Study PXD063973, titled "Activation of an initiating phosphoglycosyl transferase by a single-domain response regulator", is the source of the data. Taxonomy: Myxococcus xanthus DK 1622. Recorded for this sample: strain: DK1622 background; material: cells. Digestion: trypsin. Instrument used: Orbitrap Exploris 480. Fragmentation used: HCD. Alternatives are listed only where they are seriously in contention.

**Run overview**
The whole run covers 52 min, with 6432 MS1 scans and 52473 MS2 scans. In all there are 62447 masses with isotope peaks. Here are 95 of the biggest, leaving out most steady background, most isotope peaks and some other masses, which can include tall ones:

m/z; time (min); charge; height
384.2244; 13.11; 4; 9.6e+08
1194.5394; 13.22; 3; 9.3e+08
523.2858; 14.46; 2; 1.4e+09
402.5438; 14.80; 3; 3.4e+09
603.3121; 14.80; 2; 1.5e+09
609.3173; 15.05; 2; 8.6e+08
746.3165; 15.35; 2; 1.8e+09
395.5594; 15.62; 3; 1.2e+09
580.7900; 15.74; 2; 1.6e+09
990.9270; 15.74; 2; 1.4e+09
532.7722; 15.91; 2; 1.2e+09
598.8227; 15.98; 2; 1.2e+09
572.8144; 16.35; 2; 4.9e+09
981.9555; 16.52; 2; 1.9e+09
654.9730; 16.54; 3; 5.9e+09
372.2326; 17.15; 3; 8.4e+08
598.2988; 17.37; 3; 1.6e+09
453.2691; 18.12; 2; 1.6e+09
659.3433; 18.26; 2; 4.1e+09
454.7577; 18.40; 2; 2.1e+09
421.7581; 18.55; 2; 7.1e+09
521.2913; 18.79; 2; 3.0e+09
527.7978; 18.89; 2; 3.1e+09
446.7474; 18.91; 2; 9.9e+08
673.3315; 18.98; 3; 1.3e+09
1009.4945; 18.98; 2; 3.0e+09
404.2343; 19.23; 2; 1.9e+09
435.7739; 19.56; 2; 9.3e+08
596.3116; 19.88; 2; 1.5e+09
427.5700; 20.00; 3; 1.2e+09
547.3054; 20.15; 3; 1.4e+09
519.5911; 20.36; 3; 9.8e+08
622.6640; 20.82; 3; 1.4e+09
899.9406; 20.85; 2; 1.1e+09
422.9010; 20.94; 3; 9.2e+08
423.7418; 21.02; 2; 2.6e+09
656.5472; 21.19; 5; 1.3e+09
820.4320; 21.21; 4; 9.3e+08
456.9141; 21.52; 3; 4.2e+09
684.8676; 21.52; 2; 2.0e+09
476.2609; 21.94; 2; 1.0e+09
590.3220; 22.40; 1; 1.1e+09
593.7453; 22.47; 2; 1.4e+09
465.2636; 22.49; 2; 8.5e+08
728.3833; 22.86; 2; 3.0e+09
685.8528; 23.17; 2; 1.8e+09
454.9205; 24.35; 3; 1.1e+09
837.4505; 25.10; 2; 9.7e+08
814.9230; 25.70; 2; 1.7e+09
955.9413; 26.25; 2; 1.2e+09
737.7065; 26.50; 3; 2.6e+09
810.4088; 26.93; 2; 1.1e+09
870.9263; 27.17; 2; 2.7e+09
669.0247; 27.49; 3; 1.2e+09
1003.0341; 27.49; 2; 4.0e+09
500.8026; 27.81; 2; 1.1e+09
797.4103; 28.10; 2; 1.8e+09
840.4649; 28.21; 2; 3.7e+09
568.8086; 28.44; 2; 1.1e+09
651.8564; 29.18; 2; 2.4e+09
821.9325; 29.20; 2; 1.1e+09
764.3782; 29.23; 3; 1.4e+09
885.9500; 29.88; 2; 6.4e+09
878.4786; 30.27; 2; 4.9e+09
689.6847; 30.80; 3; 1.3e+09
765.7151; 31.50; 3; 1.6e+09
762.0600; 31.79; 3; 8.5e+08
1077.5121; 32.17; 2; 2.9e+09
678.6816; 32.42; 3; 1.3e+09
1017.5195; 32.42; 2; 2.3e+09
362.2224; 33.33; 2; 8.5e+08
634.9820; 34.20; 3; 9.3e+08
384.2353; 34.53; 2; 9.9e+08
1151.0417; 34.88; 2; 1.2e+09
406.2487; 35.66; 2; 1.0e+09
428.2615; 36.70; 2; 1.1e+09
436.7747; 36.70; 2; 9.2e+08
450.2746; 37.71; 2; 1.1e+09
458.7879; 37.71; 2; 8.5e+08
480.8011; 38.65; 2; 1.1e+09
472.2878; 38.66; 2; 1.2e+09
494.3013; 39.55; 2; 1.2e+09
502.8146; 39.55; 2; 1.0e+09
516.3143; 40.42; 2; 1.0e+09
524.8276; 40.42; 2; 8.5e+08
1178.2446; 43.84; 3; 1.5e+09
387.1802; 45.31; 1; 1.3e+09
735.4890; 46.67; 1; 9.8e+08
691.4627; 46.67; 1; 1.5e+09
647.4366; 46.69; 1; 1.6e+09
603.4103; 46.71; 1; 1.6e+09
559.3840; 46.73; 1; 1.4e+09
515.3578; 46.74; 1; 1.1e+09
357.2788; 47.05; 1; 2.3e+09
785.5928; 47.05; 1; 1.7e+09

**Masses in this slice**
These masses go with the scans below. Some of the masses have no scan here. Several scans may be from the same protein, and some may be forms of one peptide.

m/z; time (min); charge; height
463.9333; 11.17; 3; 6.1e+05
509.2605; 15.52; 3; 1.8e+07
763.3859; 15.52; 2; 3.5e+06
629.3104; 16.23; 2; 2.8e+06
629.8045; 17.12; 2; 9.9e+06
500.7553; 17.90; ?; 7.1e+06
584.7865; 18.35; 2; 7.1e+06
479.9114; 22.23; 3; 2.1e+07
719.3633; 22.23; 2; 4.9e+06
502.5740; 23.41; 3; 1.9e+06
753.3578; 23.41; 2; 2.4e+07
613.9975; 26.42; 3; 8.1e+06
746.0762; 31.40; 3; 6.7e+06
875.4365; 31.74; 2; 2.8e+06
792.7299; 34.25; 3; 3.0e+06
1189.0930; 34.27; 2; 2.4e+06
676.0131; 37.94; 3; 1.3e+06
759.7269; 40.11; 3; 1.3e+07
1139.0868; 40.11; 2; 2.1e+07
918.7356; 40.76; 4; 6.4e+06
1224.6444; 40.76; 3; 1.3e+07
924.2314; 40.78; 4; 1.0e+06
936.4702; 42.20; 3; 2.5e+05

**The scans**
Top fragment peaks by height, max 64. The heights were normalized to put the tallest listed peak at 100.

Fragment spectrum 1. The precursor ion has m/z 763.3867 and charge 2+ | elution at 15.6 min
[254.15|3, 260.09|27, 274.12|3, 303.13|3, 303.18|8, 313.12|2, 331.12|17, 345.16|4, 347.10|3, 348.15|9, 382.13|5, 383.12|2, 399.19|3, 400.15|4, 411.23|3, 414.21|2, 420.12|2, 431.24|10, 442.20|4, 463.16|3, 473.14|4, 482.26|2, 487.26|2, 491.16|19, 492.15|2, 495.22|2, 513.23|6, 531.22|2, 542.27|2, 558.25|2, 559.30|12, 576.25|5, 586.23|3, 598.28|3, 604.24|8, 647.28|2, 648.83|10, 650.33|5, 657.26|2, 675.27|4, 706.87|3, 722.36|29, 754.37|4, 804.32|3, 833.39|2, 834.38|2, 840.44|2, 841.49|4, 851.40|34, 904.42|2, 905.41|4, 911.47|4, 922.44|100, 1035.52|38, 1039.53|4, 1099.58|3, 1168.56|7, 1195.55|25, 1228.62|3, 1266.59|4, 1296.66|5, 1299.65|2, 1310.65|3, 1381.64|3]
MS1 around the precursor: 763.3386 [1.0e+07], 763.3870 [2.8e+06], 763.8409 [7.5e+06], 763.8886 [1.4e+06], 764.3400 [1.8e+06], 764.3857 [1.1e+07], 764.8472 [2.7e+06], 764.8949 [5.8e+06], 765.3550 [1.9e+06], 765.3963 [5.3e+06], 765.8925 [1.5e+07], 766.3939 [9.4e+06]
ID: TQKEQANMLAYTK
Confidence in the match: fairly confident, 90%
Protein: Antibiotic biosynthesis protein (MXAN_3488, Q1D6P0)
What each peak is:
411.23  y3 +YTK
482.26  y4 +A
840.44  y7 +NML
911.47  y8 +A
1039.53  y9 +Q
1168.56  y10 +E
1296.66  y11 +K
648.83  y11^2
487.26  b4
598.28  b5-NH3
Looks chimeric with: SGDAC[Carbamidomethyl]IAEYQQAGR (2+, m/z 763.34): b3 260.09, y3 303.18, b4 331.12, y4 431.24, b5 491.16, y5 559.30, b6 604.24, y6 722.36, y7 851.40, y8 922.44, y9 1035.52, y10 1195.55, y11 1266.59

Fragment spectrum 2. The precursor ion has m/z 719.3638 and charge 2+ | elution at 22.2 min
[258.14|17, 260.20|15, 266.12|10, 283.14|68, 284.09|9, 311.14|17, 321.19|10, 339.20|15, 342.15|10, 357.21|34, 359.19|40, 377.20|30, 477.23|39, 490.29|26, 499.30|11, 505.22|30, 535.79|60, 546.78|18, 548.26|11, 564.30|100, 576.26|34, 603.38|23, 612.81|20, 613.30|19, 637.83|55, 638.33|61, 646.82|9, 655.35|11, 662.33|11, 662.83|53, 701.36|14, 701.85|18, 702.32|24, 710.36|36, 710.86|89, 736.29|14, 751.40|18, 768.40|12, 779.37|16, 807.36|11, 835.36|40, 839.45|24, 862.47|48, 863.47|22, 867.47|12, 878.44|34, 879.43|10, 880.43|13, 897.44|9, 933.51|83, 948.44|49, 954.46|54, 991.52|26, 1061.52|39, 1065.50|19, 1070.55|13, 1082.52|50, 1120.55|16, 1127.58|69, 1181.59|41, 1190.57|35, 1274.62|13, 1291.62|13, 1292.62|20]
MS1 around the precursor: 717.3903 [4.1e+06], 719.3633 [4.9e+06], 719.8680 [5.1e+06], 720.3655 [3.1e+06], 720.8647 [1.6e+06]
ID: YFGHAC[Carbamidomethyl]VLLETK
Confidence in the match: confident, 99%
Protein: Antibiotic biosynthesis protein (MXAN_3488, Q1D6P0)
What each peak is:
377.20  y3 +ETK
490.29  y4 +L
603.38  y5 +L
862.47  y7 +C[Carbamidomethyl]V
933.51  y8 +A
1070.55  y9 +H
535.79  y9^2
1127.58  y10 +G
564.30  y10^2
637.83  y11^2 +F
311.14  b2 +YF
505.22  b4 +GH
576.26  b5 +A
736.29  b6 +C[Carbamidomethyl]
835.36  b7 +V
948.44  b8 +L
1061.52  b9 +L
1190.57  b10 +E
1291.62  b11 +T
359.19  y3-H2O
283.14  a2
477.23  a4
548.26  a5
807.36  a7
710.36  parent-H2O^2
710.86  parent-NH3^2
266.12  GHA internal
638.33  y11^2 M+1
Looks chimeric with: EKVQGEMETFLK (2+, m/z 719.86): b2 258.14, y2 260.20, b3 357.21, y6 768.40, y7 897.44, y8 954.46, y9 1082.52, y10 1181.59, b11 1292.62

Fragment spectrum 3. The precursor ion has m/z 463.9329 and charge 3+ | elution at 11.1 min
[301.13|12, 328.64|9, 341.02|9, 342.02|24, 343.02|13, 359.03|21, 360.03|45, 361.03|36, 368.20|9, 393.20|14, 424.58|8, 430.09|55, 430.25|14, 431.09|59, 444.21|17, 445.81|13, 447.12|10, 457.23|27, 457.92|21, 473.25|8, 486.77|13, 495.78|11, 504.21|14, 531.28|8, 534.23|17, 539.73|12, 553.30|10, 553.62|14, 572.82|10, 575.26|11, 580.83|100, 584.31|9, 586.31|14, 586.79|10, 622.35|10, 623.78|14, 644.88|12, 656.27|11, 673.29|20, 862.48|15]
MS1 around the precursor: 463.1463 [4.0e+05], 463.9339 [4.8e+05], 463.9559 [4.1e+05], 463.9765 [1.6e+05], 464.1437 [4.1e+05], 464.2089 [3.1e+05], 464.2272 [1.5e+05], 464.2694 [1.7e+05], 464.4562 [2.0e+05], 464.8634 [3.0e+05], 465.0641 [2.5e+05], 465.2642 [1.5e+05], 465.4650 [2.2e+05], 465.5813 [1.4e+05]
ID: TKGIQAERPYVK
Confidence in the match: confident, 99%
Protein: Antibiotic biosynthesis protein (MXAN_3488, Q1D6P0)
What each peak is:
862.48  y7
495.78  y8^2 +Q
580.83  y10^2 +GI
644.88  y11^2 +K
572.82  b10^2
622.35  b11^2 +V
486.77  y8-H2O^2

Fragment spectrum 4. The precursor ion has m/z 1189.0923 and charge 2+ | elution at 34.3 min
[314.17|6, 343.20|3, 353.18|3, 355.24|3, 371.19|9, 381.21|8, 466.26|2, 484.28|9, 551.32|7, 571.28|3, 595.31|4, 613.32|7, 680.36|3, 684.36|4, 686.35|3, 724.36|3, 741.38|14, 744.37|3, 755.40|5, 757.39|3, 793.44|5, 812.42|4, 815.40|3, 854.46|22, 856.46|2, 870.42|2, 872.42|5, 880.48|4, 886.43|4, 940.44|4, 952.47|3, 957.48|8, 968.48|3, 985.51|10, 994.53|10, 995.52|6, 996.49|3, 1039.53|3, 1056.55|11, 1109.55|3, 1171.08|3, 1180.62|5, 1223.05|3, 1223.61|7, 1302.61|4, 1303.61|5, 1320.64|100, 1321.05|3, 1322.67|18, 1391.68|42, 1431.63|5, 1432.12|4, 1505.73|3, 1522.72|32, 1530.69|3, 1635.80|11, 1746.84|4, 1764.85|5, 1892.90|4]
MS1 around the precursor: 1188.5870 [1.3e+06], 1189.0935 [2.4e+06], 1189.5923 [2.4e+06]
ID: AVAELEQLMAPNN[Deamidated]GGSLEGLYAK isolated at M+1
Confidence in the match: fairly confident, 90%
Protein: Antibiotic biosynthesis protein (MXAN_3488, Q1D6P0)
What each peak is:
381.21  y3 +YAK
551.32  y5 +GL
680.36  y6 +E
793.44  y7 +L
880.48  y8 +S
994.53  y10 +GG
1109.55  y11 +N[Deamidated]
1223.61  y12 +N
1320.64  y13 +P
1391.68  y14 +A
1522.72  y15 +M
1635.80  y16 +L
1892.90  y18 +EQ
371.19  b4
484.28  b5 +L
613.32  b6 +E
741.38  b7 +Q
854.46  b8 +L
985.51  b9 +M
1056.55  b10 +A
1303.61  y13-NH3
1746.84  y17-NH3
353.18  b4-H2O
466.26  b5-H2O
595.31  b6-H2O
724.36  b7-NH3
968.48  b9-NH3
1039.53  b10-NH3
343.20  a4
314.17  AEL internal

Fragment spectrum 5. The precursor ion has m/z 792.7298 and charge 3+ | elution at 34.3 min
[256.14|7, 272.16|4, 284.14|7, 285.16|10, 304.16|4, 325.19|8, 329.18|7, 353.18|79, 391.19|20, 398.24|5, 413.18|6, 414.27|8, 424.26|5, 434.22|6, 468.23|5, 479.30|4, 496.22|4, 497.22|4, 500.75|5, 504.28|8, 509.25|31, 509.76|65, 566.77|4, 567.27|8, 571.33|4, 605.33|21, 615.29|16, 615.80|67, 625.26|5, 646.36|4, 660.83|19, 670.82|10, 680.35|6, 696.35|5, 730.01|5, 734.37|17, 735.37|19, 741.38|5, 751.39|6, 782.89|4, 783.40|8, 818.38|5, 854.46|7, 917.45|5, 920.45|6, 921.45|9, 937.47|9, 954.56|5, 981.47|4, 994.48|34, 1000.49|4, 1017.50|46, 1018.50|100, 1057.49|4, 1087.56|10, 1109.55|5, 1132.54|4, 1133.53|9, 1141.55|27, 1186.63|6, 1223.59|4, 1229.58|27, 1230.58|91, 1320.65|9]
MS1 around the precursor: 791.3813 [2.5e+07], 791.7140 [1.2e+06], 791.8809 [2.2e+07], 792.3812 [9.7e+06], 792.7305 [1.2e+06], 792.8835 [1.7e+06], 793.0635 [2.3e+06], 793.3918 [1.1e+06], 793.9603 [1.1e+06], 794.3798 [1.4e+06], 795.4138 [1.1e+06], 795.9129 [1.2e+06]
ID: unknown

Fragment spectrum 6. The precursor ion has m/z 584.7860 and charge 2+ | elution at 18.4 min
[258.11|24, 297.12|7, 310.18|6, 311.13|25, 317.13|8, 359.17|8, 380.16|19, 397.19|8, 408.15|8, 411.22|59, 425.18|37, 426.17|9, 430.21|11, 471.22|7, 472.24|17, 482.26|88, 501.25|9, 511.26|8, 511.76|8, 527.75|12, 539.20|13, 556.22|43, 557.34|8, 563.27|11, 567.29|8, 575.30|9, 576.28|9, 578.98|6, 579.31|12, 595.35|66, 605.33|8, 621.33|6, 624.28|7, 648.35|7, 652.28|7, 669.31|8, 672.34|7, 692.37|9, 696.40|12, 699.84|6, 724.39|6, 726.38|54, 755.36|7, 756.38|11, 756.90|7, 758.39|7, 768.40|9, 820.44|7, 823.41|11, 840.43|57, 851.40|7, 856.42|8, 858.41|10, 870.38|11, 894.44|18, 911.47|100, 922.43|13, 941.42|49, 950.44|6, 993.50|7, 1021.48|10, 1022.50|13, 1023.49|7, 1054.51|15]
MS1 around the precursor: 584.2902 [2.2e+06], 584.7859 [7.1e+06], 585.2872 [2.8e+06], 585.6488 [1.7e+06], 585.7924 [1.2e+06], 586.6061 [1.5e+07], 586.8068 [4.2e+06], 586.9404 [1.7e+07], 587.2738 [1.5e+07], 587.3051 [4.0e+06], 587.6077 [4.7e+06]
Relative to scan 1, the neutral mass is about 357.20 Da lighter. Recurring here: that scan's y3, y4, y7 and y8.
ID: EQANMLAYTK
Confidence in the match: confident, 99%
Protein: Antibiotic biosynthesis protein (MXAN_3488, Q1D6P0)
What each peak is:
411.22  y3 +YTK
482.26  y4 +A
595.35  y5 +L
726.38  y6 +M
840.43  y7 +N
911.47  y8 +A
258.11  b2 +EQ
823.41  y7-NH3
894.44  y8-NH3
1022.50  y9-NH3
511.26  y9-H2O^2
311.13  b3-H2O
425.18  b4-H2O
556.22  b5-H2O
317.13  ANM internal
430.21  ANML internal
511.76  y9-H2O^2 M+1

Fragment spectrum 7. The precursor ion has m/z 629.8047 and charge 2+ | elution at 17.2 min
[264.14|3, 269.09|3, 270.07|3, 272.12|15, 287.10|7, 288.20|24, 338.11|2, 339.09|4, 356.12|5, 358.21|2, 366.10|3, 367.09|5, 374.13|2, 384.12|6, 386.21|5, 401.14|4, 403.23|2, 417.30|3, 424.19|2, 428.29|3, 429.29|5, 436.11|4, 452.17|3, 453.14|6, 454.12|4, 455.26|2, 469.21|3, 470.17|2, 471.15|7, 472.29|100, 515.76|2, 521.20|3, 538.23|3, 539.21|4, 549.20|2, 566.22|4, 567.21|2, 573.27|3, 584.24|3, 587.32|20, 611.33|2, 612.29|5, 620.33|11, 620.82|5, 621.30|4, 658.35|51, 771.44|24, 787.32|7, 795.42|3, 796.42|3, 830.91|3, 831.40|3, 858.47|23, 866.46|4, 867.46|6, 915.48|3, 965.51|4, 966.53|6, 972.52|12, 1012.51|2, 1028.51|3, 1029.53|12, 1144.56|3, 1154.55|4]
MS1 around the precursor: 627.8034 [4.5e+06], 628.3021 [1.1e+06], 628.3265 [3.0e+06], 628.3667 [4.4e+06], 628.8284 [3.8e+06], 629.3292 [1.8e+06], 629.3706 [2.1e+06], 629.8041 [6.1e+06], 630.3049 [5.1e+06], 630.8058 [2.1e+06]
ID: NN[Deamidated]GNSLADPSLR
Confidence in the match: confident, 98%
Protein: Antibiotic biosynthesis protein (MXAN_3488, Q1D6P0)
What each peak is:
288.20  y2 +LR
472.29  y4 +PS
587.32  y5 +D
658.35  y6 +A
771.44  y7 +L
858.47  y8 +S
972.52  y9 +N
1029.53  y10 +G
1144.56  y11 +N[Deamidated]
287.10  b3 +NN[Deamidated]G
401.14  b4 +N
787.32  b8
455.26  y4-NH3
1012.51  y10-NH3
269.09  b3-H2O
270.07  b3-NH3
384.12  b4-NH3
471.15  b5-NH3
584.24  b6-NH3
374.13  N[Deamidated]GNS internal

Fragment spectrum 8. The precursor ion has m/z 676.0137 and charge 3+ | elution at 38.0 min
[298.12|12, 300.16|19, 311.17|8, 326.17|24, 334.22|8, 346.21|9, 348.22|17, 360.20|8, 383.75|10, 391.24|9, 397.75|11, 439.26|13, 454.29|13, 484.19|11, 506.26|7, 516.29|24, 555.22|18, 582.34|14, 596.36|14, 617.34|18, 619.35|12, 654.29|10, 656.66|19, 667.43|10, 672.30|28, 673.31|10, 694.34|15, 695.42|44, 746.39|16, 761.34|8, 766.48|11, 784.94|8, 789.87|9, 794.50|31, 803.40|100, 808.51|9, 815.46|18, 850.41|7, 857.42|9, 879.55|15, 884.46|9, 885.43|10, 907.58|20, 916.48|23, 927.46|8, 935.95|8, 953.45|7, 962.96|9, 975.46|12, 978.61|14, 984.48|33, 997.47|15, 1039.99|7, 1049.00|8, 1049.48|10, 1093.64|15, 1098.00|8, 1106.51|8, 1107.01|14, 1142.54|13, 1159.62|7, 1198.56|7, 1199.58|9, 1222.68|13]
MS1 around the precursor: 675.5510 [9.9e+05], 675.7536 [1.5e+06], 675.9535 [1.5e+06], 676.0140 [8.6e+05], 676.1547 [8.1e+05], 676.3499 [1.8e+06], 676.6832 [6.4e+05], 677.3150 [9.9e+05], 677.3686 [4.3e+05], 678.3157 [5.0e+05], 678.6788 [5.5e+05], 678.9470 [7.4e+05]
ID: EWEGAVPVELIGETPFPR
Confidence in the match: fairly confident, 90%
Protein: maltose alpha-D-glucosyltransferase (treS, Q1D652)
What each peak is:
516.29  y4
617.34  y5 +T
746.39  y6 +E
803.40  y7 +G
916.48  y8 +I
672.30  b6
997.47  b9 +PVE
298.12  b2-H2O
484.19  b4-H2O
555.22  b5-H2O
654.29  b6-H2O
850.41  b8-H2O
300.16  IGE internal
326.17  PVE internal
439.26  PVEL internal

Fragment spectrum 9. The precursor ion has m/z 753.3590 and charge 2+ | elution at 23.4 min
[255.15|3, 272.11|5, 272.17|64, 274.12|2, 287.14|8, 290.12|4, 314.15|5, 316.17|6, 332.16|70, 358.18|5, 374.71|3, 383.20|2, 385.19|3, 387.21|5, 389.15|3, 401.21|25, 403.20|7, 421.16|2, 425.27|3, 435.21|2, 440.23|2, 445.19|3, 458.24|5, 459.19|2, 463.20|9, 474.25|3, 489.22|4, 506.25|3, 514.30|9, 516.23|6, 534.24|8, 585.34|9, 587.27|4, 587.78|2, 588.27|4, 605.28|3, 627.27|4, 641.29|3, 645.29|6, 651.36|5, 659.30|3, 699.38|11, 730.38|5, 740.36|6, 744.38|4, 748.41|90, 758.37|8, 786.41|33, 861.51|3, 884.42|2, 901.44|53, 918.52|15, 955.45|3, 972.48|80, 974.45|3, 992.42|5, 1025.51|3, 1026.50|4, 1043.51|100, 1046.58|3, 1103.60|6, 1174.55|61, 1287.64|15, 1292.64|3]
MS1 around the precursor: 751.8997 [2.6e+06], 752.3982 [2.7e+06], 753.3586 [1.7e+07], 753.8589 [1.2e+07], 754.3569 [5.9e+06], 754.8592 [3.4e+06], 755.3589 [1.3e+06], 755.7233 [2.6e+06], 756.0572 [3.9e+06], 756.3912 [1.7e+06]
ID: SMLMAADSNAIEPR
Confidence in the match: confident, 99%
Protein: Antibiotic biosynthesis protein (MXAN_3488, Q1D6P0)
What each peak is:
272.17  y2 +PR
401.21  y3 +E
514.30  y4 +I
585.34  y5 +A
699.38  y6 +N
786.41  y7 +S
901.44  y8 +D
972.48  y9 +A
1043.51  y10 +A
1174.55  y11 +M
587.78  y11^2
1287.64  y12 +L
332.16  b3 +SML
463.20  b4 +M
534.24  b5 +A
605.28  b6 +A
992.42  b10
255.15  y2-NH3
383.20  y3-H2O
884.42  y8-NH3
955.45  y9-NH3
1025.51  y10-H2O
314.15  b3-H2O
445.19  b4-H2O
516.23  b5-H2O
587.27  b6-H2O
435.21  a4
506.25  a5
274.12  MAA internal
316.17  LMA internal
387.21  LMAA internal
389.15  MAAD internal

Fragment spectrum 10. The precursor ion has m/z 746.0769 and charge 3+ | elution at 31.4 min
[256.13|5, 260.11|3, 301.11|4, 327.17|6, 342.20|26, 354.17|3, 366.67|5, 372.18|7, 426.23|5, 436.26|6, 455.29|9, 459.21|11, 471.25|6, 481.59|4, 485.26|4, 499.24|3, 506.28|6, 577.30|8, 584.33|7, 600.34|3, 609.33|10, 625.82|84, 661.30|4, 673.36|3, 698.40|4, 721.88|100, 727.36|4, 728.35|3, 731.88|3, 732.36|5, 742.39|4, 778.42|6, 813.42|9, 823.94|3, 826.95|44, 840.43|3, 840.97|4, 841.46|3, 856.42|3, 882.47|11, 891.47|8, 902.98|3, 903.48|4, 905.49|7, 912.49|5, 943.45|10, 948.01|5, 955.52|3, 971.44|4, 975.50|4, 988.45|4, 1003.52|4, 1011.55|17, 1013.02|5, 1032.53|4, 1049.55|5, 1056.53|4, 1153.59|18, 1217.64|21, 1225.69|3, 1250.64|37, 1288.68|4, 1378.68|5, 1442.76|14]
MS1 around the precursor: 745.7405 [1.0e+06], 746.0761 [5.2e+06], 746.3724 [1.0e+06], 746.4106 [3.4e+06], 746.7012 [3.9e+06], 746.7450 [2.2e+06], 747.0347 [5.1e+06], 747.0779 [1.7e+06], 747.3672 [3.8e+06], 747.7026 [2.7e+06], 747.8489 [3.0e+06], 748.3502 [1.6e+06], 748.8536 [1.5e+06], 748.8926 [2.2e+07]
ID: LVELEPLPGAPAHVAGTFVYR
Confidence in the match: confident, 99%
Protein: Chemotaxis protein CheW (BHS09_12920, A0AAE6FZ64)
What each peak is:
742.39  y6
813.42  y7 +A
912.49  y8 +V
1049.55  y9 +H
1217.64  y11 +PA
609.33  y11^2
1288.68  y12 +A
673.36  y13^2 +G
1442.76  y14 +P
721.88  y14^2
778.42  y15^2 +L
891.47  y17^2 +EP
948.01  y18^2 +L
342.20  b3 +LVE
455.29  b4 +L
584.33  b5 +E
826.95  b17^2
1032.53  y9-NH3
882.47  y17-H2O^2
1003.52  y19-H2O^2
354.17  ELE-H2O internal
372.18  ELE internal
436.26  PLPGA internal
471.25  VELE internal

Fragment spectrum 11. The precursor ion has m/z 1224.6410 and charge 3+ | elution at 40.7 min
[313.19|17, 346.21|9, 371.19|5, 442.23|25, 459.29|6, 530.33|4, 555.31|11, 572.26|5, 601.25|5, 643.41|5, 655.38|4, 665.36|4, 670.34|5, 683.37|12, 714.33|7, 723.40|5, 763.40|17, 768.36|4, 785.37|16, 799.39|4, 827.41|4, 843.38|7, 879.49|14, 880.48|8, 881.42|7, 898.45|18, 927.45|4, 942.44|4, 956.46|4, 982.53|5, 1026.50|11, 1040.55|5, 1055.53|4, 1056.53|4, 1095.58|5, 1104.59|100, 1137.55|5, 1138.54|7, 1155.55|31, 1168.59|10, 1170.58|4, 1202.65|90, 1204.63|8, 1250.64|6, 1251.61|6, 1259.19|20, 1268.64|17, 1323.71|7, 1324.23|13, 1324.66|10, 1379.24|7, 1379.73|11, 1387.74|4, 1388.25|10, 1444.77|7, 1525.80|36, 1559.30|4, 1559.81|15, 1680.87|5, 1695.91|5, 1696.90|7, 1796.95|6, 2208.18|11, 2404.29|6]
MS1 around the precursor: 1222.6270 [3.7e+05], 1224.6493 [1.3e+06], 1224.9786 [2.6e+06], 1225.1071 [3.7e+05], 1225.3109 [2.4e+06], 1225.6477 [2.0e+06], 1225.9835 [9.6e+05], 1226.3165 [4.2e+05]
ID: NVVEIDDLQEIPVPGGSITGLPFLGEHSDLAIQAK
Confidence in the match: confident, 99%
Protein: Antibiotic biosynthesis protein (MXAN_3488, Q1D6P0)
What each peak is:
346.21  y3 +QAK
459.29  y4 +I
530.33  y5 +A
643.41  y6 +L
982.53  y9 +HSD
1168.59  y11 +GE
1525.80  y14 +PFL
763.40  y14^2
1695.91  y16 +GL
1796.95  y17 +T
2208.18  y22
1104.59  y22^2
2404.29  y24 +PV
1202.65  y24^2
1259.19  y25^2 +I
1323.71  y26^2 +E
1387.74  y27^2 +Q
1559.30  y30^2 +DDL
313.19  b3 +NVV
442.23  b4 +E
555.31  b5 +I
670.34  b6 +D
785.37  b7 +D
898.45  b8 +L
1026.50  b9 +Q
1155.55  b10 +E
1268.64  b11 +I
1095.58  y22-H2O^2
1379.24  y27-NH3^2
881.42  b8-NH3
1137.55  b10-H2O
1138.54  b10-NH3
1250.64  b11-H2O
1251.61  b11-NH3
371.19  LQE internal
1388.25  y27^2 M+1
1696.90  y16 M+1

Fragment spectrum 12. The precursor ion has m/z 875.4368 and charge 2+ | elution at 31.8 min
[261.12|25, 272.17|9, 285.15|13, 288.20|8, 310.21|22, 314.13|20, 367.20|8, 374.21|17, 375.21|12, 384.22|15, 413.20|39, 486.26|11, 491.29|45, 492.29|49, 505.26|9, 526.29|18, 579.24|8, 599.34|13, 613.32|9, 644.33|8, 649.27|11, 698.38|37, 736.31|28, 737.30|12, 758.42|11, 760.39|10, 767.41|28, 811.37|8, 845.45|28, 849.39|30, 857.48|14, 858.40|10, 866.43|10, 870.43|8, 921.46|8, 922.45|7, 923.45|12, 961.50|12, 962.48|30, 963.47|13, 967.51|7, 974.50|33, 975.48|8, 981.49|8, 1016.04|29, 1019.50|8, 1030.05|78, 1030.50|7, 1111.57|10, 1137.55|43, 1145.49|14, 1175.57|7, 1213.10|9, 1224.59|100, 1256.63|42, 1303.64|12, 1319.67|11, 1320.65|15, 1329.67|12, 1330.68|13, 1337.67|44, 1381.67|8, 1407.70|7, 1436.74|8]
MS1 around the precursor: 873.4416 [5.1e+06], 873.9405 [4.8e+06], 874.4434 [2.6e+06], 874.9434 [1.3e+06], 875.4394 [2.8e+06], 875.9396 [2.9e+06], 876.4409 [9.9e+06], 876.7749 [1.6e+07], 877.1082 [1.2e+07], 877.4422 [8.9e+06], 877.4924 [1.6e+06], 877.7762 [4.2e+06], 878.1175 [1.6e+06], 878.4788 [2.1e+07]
ID: TDPVISYEFPTDLPR
Confidence in the match: confident, 99%
Protein: Antibiotic biosynthesis protein (MXAN_3488, Q1D6P0)
What each peak is:
272.17  y2 +PR
698.38  y6
845.45  y7 +F
974.50  y8 +E
1137.55  y9 +Y
1224.59  y10 +S
1337.67  y11 +I
1436.74  y12 +V
767.41  y13^2 +P
314.13  b3 +TDP
413.20  b4 +V
526.29  b5 +I
613.32  b6 +S
1319.67  y11-H2O
1320.65  y11-NH3
866.43  parent-H2O^2
310.21  PVI internal

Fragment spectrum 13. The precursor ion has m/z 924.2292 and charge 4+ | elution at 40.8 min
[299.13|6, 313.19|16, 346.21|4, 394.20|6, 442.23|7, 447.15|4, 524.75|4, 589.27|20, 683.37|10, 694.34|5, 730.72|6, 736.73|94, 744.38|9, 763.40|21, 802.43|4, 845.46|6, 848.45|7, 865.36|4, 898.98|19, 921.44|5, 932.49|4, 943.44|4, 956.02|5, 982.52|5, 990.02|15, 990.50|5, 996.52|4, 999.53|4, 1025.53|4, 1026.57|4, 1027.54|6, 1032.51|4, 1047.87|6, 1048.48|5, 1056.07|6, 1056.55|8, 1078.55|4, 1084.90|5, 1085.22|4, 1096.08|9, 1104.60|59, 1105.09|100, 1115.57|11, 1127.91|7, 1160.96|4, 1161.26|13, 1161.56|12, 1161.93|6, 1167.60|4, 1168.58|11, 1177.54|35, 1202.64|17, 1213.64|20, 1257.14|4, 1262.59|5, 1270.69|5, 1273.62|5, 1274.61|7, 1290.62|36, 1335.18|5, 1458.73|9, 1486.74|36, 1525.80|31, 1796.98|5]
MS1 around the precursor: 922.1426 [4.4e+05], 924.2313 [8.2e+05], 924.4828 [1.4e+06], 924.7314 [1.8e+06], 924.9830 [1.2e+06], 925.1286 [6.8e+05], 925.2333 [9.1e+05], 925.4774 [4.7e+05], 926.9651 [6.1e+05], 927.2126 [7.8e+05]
ID: NVVEIDDLQEIPVPGGSITGLPFLGEHSDLAIQAK with a sodium ion in place of a proton (+21.982 Da) (unlocalised)
Confidence in the match: tentative, 40%
Protein: Antibiotic biosynthesis protein (MXAN_3488, Q1D6P0), if the peptide is right
What each peak is:
346.21  y3 +QAK
845.46  y8
982.52  y9 +H
1168.58  y11 +GE
1525.80  y14 +PFL
763.40  y14^2
848.45  y16^2 +GL
1796.98  y17 +T
898.98  y17^2
1027.54  y20^2 +GSI
1056.07  y21^2 +G
1104.60  y22^2 +P
736.73  y22^3
1202.64  y24^2 +PV
1084.90  y31^3
1127.91  y32^3 +E
313.19  b3 +NVV
442.23  b4 +E
1048.48  b9
1177.54  b10 +E
1290.62  b11 +I
1486.74  b13 +PV
990.02  y19-H2O^2
1096.08  y22-NH3^2
299.13  PGGS internal

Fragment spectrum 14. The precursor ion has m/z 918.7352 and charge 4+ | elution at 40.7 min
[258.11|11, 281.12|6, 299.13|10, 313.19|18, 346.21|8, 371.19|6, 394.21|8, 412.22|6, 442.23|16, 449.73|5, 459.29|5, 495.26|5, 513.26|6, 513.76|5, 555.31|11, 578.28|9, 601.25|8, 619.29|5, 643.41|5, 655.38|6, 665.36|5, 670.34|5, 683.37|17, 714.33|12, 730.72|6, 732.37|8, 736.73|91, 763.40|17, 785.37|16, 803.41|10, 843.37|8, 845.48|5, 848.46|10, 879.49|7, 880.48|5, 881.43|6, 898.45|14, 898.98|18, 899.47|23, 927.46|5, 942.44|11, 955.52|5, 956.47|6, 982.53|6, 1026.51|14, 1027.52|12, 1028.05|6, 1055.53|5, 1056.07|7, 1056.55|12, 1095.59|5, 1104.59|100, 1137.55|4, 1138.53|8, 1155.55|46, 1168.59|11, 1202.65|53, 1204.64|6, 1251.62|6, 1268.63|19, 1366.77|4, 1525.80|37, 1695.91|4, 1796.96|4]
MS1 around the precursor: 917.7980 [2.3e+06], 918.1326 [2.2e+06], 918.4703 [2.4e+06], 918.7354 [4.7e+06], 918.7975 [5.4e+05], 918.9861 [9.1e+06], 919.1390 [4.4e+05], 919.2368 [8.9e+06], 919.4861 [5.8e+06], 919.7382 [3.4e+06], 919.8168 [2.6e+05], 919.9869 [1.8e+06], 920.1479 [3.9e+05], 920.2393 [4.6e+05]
Same neutral mass as scan 11, at another charge and at about the same time. The peaks in common include that scan's y9, y11, y14, y14^2, y16, y17, y22^2 and y24^2.
ID: NVVEIDDLQEIPVPGGSITGLPFLGEHSDLAIQAK
Confidence in the match: confident, 99%
Protein: Antibiotic biosynthesis protein (MXAN_3488, Q1D6P0)
What each peak is:
346.21  y3 +QAK
459.29  y4 +I
643.41  y6 +LA
982.53  y9 +HSD
371.19  y10^3 +E
1168.59  y11 +G
1525.80  y14 +PFL
763.40  y14^2
1695.91  y16 +GL
848.46  y16^2
1796.96  y17 +T
898.98  y17^2
955.52  y18^2 +I
1056.07  y21^2 +GGS
1104.59  y22^2 +P
736.73  y22^3
1202.65  y24^2 +PV
313.19  b3 +NVV
442.23  b4 +E
555.31  b5 +I
670.34  b6 +D
785.37  b7 +D
898.45  b8 +L
1026.51  b9 +Q
1155.55  b10 +E
1268.63  b11 +I
1095.59  y22-H2O^2
881.43  b8-NH3
1137.55  b10-H2O
1138.53  b10-NH3
1251.62  b11-NH3
258.11  QE internal
299.13  PGGS internal
412.22  PGGSI internal
495.26  PVPGGS internal
513.26  PGGSIT internal

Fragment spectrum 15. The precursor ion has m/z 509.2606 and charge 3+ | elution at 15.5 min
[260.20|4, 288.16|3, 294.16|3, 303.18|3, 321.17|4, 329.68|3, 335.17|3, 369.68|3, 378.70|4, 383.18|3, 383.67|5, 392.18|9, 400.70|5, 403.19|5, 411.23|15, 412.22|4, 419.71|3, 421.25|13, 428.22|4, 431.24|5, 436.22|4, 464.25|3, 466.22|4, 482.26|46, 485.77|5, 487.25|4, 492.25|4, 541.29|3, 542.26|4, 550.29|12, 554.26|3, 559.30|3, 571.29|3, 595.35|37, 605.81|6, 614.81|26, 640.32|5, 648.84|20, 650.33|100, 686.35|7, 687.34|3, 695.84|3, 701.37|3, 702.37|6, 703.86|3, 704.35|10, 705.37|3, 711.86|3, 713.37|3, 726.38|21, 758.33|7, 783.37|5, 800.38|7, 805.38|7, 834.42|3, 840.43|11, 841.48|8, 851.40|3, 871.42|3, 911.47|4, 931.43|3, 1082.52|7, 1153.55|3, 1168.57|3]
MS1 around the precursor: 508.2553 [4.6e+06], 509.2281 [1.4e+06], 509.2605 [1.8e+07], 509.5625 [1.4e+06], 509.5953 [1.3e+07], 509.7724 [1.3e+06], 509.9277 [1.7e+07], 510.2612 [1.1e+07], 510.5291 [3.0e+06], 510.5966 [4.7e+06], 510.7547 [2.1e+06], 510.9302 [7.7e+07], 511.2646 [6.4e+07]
The same neutral mass as scan 1, in a different charge state and at about the same time. The peaks in common include scan 1's b4, y3, y4, y7, y8, y10 and y11^2.
ID: TQKEQANMLAYTK
Confidence in the match: confident, 99%
Protein: Antibiotic biosynthesis protein (MXAN_3488, Q1D6P0)
What each peak is:
411.23  y3 +YTK
482.26  y4 +A
595.35  y5 +L
726.38  y6 +M
840.43  y7 +N
911.47  y8 +A
1168.57  y10 +EQ
648.84  y11^2 +K
487.25  b4
686.35  b6 +QA
800.38  b7 +N
400.70  b7^2
931.43  b8 +M
466.22  b8^2
464.25  y4-H2O
640.32  y11-NH3^2
703.86  y12-H2O^2
704.35  y12-NH3^2
335.17  b6-NH3^2
783.37  b7-NH3
392.18  b7-NH3^2
Looks chimeric with: SGDAC[Carbamidomethyl]IAEYQQAGR (3+, m/z 509.23): y3 303.18, y4 431.24, y5 559.30, y7 851.40

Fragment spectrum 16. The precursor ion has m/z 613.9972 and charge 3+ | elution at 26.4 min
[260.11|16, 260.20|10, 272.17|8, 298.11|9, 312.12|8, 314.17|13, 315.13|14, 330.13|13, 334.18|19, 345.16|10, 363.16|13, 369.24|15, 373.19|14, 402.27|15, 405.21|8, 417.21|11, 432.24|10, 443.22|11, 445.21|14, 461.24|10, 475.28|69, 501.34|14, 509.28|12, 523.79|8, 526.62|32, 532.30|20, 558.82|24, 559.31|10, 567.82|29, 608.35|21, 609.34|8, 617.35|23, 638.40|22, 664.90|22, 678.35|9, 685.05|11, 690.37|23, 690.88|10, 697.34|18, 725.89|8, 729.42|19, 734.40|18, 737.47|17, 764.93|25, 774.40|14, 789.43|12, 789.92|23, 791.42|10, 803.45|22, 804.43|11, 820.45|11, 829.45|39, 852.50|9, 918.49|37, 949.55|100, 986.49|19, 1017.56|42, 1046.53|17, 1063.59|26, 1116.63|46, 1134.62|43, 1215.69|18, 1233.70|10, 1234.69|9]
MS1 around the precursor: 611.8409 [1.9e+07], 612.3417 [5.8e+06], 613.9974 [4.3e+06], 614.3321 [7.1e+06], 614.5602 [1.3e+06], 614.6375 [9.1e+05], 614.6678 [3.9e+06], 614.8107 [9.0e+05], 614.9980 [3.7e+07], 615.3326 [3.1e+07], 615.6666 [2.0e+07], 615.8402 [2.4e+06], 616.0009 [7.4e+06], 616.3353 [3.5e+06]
ID: LMQSFVANPDVHVAALK
Confidence in the match: confident, 99%
Protein: Antibiotic biosynthesis protein (MXAN_3488, Q1D6P0)
What each peak is:
260.20  y2 +LK
402.27  y4 +AA
501.34  y5 +V
638.40  y6 +H
737.47  y7 +V
369.24  y7^2
852.50  y8 +D
949.55  y9 +P
475.28  y9^2
1063.59  y10 +N
532.30  y10^2
1134.62  y11 +A
567.82  y11^2
1233.70  y12 +V
617.35  y12^2
690.88  y13^2 +F
734.40  y14^2 +S
373.19  b3 +LMQ
523.79  y10-NH3^2
1116.63  y11-H2O
558.82  y11-H2O^2
1215.69  y12-H2O
608.35  y12-H2O^2
725.89  y14-NH3^2
789.43  y15-H2O^2
789.92  y15-NH3^2
260.11  MQ internal
334.18  SFV internal
345.16  QSF-H2O internal
363.16  QSF internal
405.21  SFVA internal

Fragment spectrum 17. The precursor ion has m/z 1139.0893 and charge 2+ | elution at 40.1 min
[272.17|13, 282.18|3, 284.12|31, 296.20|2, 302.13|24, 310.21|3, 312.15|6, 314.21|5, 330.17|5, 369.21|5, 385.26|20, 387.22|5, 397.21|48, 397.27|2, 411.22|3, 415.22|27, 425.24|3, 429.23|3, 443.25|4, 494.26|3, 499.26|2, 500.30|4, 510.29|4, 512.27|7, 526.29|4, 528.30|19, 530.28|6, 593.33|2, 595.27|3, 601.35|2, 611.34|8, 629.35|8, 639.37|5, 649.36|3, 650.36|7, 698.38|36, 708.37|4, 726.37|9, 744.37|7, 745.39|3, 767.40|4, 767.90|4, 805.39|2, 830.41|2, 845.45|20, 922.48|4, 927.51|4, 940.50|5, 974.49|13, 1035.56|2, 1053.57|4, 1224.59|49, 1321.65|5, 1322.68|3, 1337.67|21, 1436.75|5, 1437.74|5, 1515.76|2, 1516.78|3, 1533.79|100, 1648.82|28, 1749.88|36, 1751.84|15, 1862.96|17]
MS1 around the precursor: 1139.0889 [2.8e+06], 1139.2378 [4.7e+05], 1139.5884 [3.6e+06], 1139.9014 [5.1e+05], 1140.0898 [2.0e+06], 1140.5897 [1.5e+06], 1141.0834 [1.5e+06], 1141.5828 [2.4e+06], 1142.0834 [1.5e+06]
Against scan 12, this peptide measures about 527.31 Da heavier. Shared peaks include that scan's y2, y6, y7, y8, y10, y11, y12 and y13^2. Shifted by that mass: that scan's b4 to 940.50 (b9 here), b5 to 1053.57 (b10 here).
ID: DVSILTDPVISYEFPTDLPR
Confidence in the match: confident, 99%
Protein: Antibiotic biosynthesis protein (MXAN_3488, Q1D6P0)
What each peak is:
272.17  y2 +PR
385.26  y3 +L
698.38  y6 +PTD
845.45  y7 +F
974.49  y8 +E
1224.59  y10 +SY
1337.67  y11 +I
1436.75  y12 +V
1533.79  y13 +P
767.40  y13^2
1648.82  y14 +D
1749.88  y15 +T
1862.96  y16 +L
302.13  b3 +DVS
415.22  b4 +I
528.30  b5 +L
629.35  b6 +T
744.37  b7 +D
940.50  b9 +PV
1053.57  b10 +I
1516.78  y13-NH3
284.12  b3-H2O
397.21  b4-H2O
510.29  b5-H2O
611.34  b6-H2O
726.37  b7-H2O
922.48  b9-H2O
1035.56  b10-H2O
387.22  a4
296.20  SIL-H2O internal
310.21  PVI internal
312.15  DPV internal
314.21  SIL internal
330.17  LTD internal
425.24  DPVI internal
443.25  ILTD internal
767.90  y13^2 M+1
1437.74  y12 M+1

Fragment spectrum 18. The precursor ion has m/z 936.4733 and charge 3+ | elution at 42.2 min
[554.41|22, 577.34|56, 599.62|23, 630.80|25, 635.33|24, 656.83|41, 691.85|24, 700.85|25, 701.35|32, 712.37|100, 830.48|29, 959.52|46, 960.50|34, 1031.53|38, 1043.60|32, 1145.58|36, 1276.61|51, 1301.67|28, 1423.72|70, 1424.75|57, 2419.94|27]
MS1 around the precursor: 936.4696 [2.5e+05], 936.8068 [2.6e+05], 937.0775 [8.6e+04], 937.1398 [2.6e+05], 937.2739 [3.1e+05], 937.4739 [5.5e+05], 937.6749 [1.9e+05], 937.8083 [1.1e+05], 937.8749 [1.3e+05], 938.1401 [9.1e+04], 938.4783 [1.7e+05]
ID: LPGMYLAVDAAGTSALMDAETVQEVVR
Confidence in the match: tentative, 60%
Protein: Chemotaxis protein CheW (BHS09_12920, A0AAE6FZ64), if the peptide is right
What each peak is:
830.48  y7
959.52  y8 +E
1145.58  y10 +DA
1276.61  y11 +M
960.50  b9
1031.53  b10 +A

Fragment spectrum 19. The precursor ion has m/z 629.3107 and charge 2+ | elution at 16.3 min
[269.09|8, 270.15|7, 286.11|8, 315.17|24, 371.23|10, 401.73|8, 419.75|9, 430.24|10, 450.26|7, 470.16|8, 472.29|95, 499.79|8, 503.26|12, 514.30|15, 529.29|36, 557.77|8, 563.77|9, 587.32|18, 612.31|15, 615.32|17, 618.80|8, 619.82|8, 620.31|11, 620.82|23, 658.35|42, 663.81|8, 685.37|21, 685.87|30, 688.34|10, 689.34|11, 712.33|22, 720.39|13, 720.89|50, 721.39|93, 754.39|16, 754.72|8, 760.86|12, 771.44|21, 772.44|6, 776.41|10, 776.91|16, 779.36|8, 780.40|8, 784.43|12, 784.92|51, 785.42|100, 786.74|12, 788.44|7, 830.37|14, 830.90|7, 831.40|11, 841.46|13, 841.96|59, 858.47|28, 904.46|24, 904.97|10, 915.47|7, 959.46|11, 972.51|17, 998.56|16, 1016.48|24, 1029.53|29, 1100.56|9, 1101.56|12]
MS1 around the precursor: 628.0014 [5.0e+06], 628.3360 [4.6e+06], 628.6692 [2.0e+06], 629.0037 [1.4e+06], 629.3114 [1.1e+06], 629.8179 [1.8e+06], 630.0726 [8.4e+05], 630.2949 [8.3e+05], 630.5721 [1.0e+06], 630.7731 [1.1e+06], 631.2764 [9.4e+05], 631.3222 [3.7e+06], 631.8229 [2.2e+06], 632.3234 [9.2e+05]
Relative to scan 7, the neutral mass is about 0.99 Da lighter. Recurring here: scan 7's y4, y5, y6, y7, y8, y9 and y10. Moved by the same mass: that scan's b3 to 286.11.
ID: NNGNSLADPSLR
Confidence in the match: confident, 99%
Protein: Antibiotic biosynthesis protein (MXAN_3488, Q1D6P0)
What each peak is:
472.29  y4
587.32  y5 +D
658.35  y6 +A
771.44  y7 +L
858.47  y8 +S
972.51  y9 +N
1029.53  y10 +G
286.11  b3 +NNG
563.77  y11-NH3^2
269.09  b3-NH3
470.16  b5-NH3
620.31  parent-H2O^2
315.17  NSL internal

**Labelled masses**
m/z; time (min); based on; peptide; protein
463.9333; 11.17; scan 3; TKGIQAERPYVK; Antibiotic biosynthesis protein (Q1D6P0)
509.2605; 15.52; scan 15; TQKEQANMLAYTK; Antibiotic biosynthesis protein (Q1D6P0)
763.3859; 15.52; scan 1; TQKEQANMLAYTK; Antibiotic biosynthesis protein (Q1D6P0)
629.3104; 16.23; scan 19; NNGNSLADPSLR; Antibiotic biosynthesis protein (Q1D6P0)
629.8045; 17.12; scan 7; NN[Deamidated]GNSLADPSLR; Antibiotic biosynthesis protein (Q1D6P0)
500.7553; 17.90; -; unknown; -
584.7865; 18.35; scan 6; EQANMLAYTK; Antibiotic biosynthesis protein (Q1D6P0)
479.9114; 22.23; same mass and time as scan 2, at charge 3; YFGHAC[Carbamidomethyl]VLLETK; Antibiotic biosynthesis protein (Q1D6P0)
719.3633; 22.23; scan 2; YFGHAC[Carbamidomethyl]VLLETK; Antibiotic biosynthesis protein (Q1D6P0)
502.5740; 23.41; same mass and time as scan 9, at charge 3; SMLMAADSNAIEPR; Antibiotic biosynthesis protein (Q1D6P0)
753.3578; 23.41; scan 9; SMLMAADSNAIEPR; Antibiotic biosynthesis protein (Q1D6P0)
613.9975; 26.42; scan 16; LMQSFVANPDVHVAALK; Antibiotic biosynthesis protein (Q1D6P0)
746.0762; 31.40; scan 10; LVELEPLPGAPAHVAGTFVYR; Chemotaxis protein CheW (A0AAE6FZ64)
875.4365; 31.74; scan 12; TDPVISYEFPTDLPR; Antibiotic biosynthesis protein (Q1D6P0)
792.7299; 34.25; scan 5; unknown; -
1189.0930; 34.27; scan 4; AVAELEQLMAPNN[Deamidated]GGSLEGLYAK isolated at M+1; Antibiotic biosynthesis protein (Q1D6P0)
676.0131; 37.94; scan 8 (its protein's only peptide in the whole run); EWEGAVPVELIGETPFPR; treS (rests on one peptide)
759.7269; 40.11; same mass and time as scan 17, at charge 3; DVSILTDPVISYEFPTDLPR; Antibiotic biosynthesis protein (Q1D6P0)
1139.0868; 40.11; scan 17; DVSILTDPVISYEFPTDLPR; Antibiotic biosynthesis protein (Q1D6P0)
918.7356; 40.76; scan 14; NVVEIDDLQEIPVPGGSITGLPFLGEHSDLAIQAK; Antibiotic biosynthesis protein (Q1D6P0)
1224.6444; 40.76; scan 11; NVVEIDDLQEIPVPGGSITGLPFLGEHSDLAIQAK; Antibiotic biosynthesis protein (Q1D6P0)
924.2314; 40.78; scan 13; NVVEIDDLQEIPVPGGSITGLPFLGEHSDLAIQAK plus a sodium ion in place of a proton (+21.982 Da), site not determined (only a guess); Antibiotic biosynthesis protein (Q1D6P0), if the peptide is right
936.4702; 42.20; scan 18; LPGMYLAVDAAGTSALMDAETVQEVVR (uncertain); Chemotaxis protein CheW (A0AAE6FZ64), if the peptide is right

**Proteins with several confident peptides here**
- Scans 1, 2, 3, 4, 6, 7, 9, 11, 12, 14, 15, 16, 17 and 19: 11 peptides of Antibiotic biosynthesis protein (MXAN_3488, Q1D6P0). These scans cover residues 44-60, 87-122, 253-284, 327-338, 348-382, 393-406 and 512-523 of its 529 residues. Scan 13 may belong here too.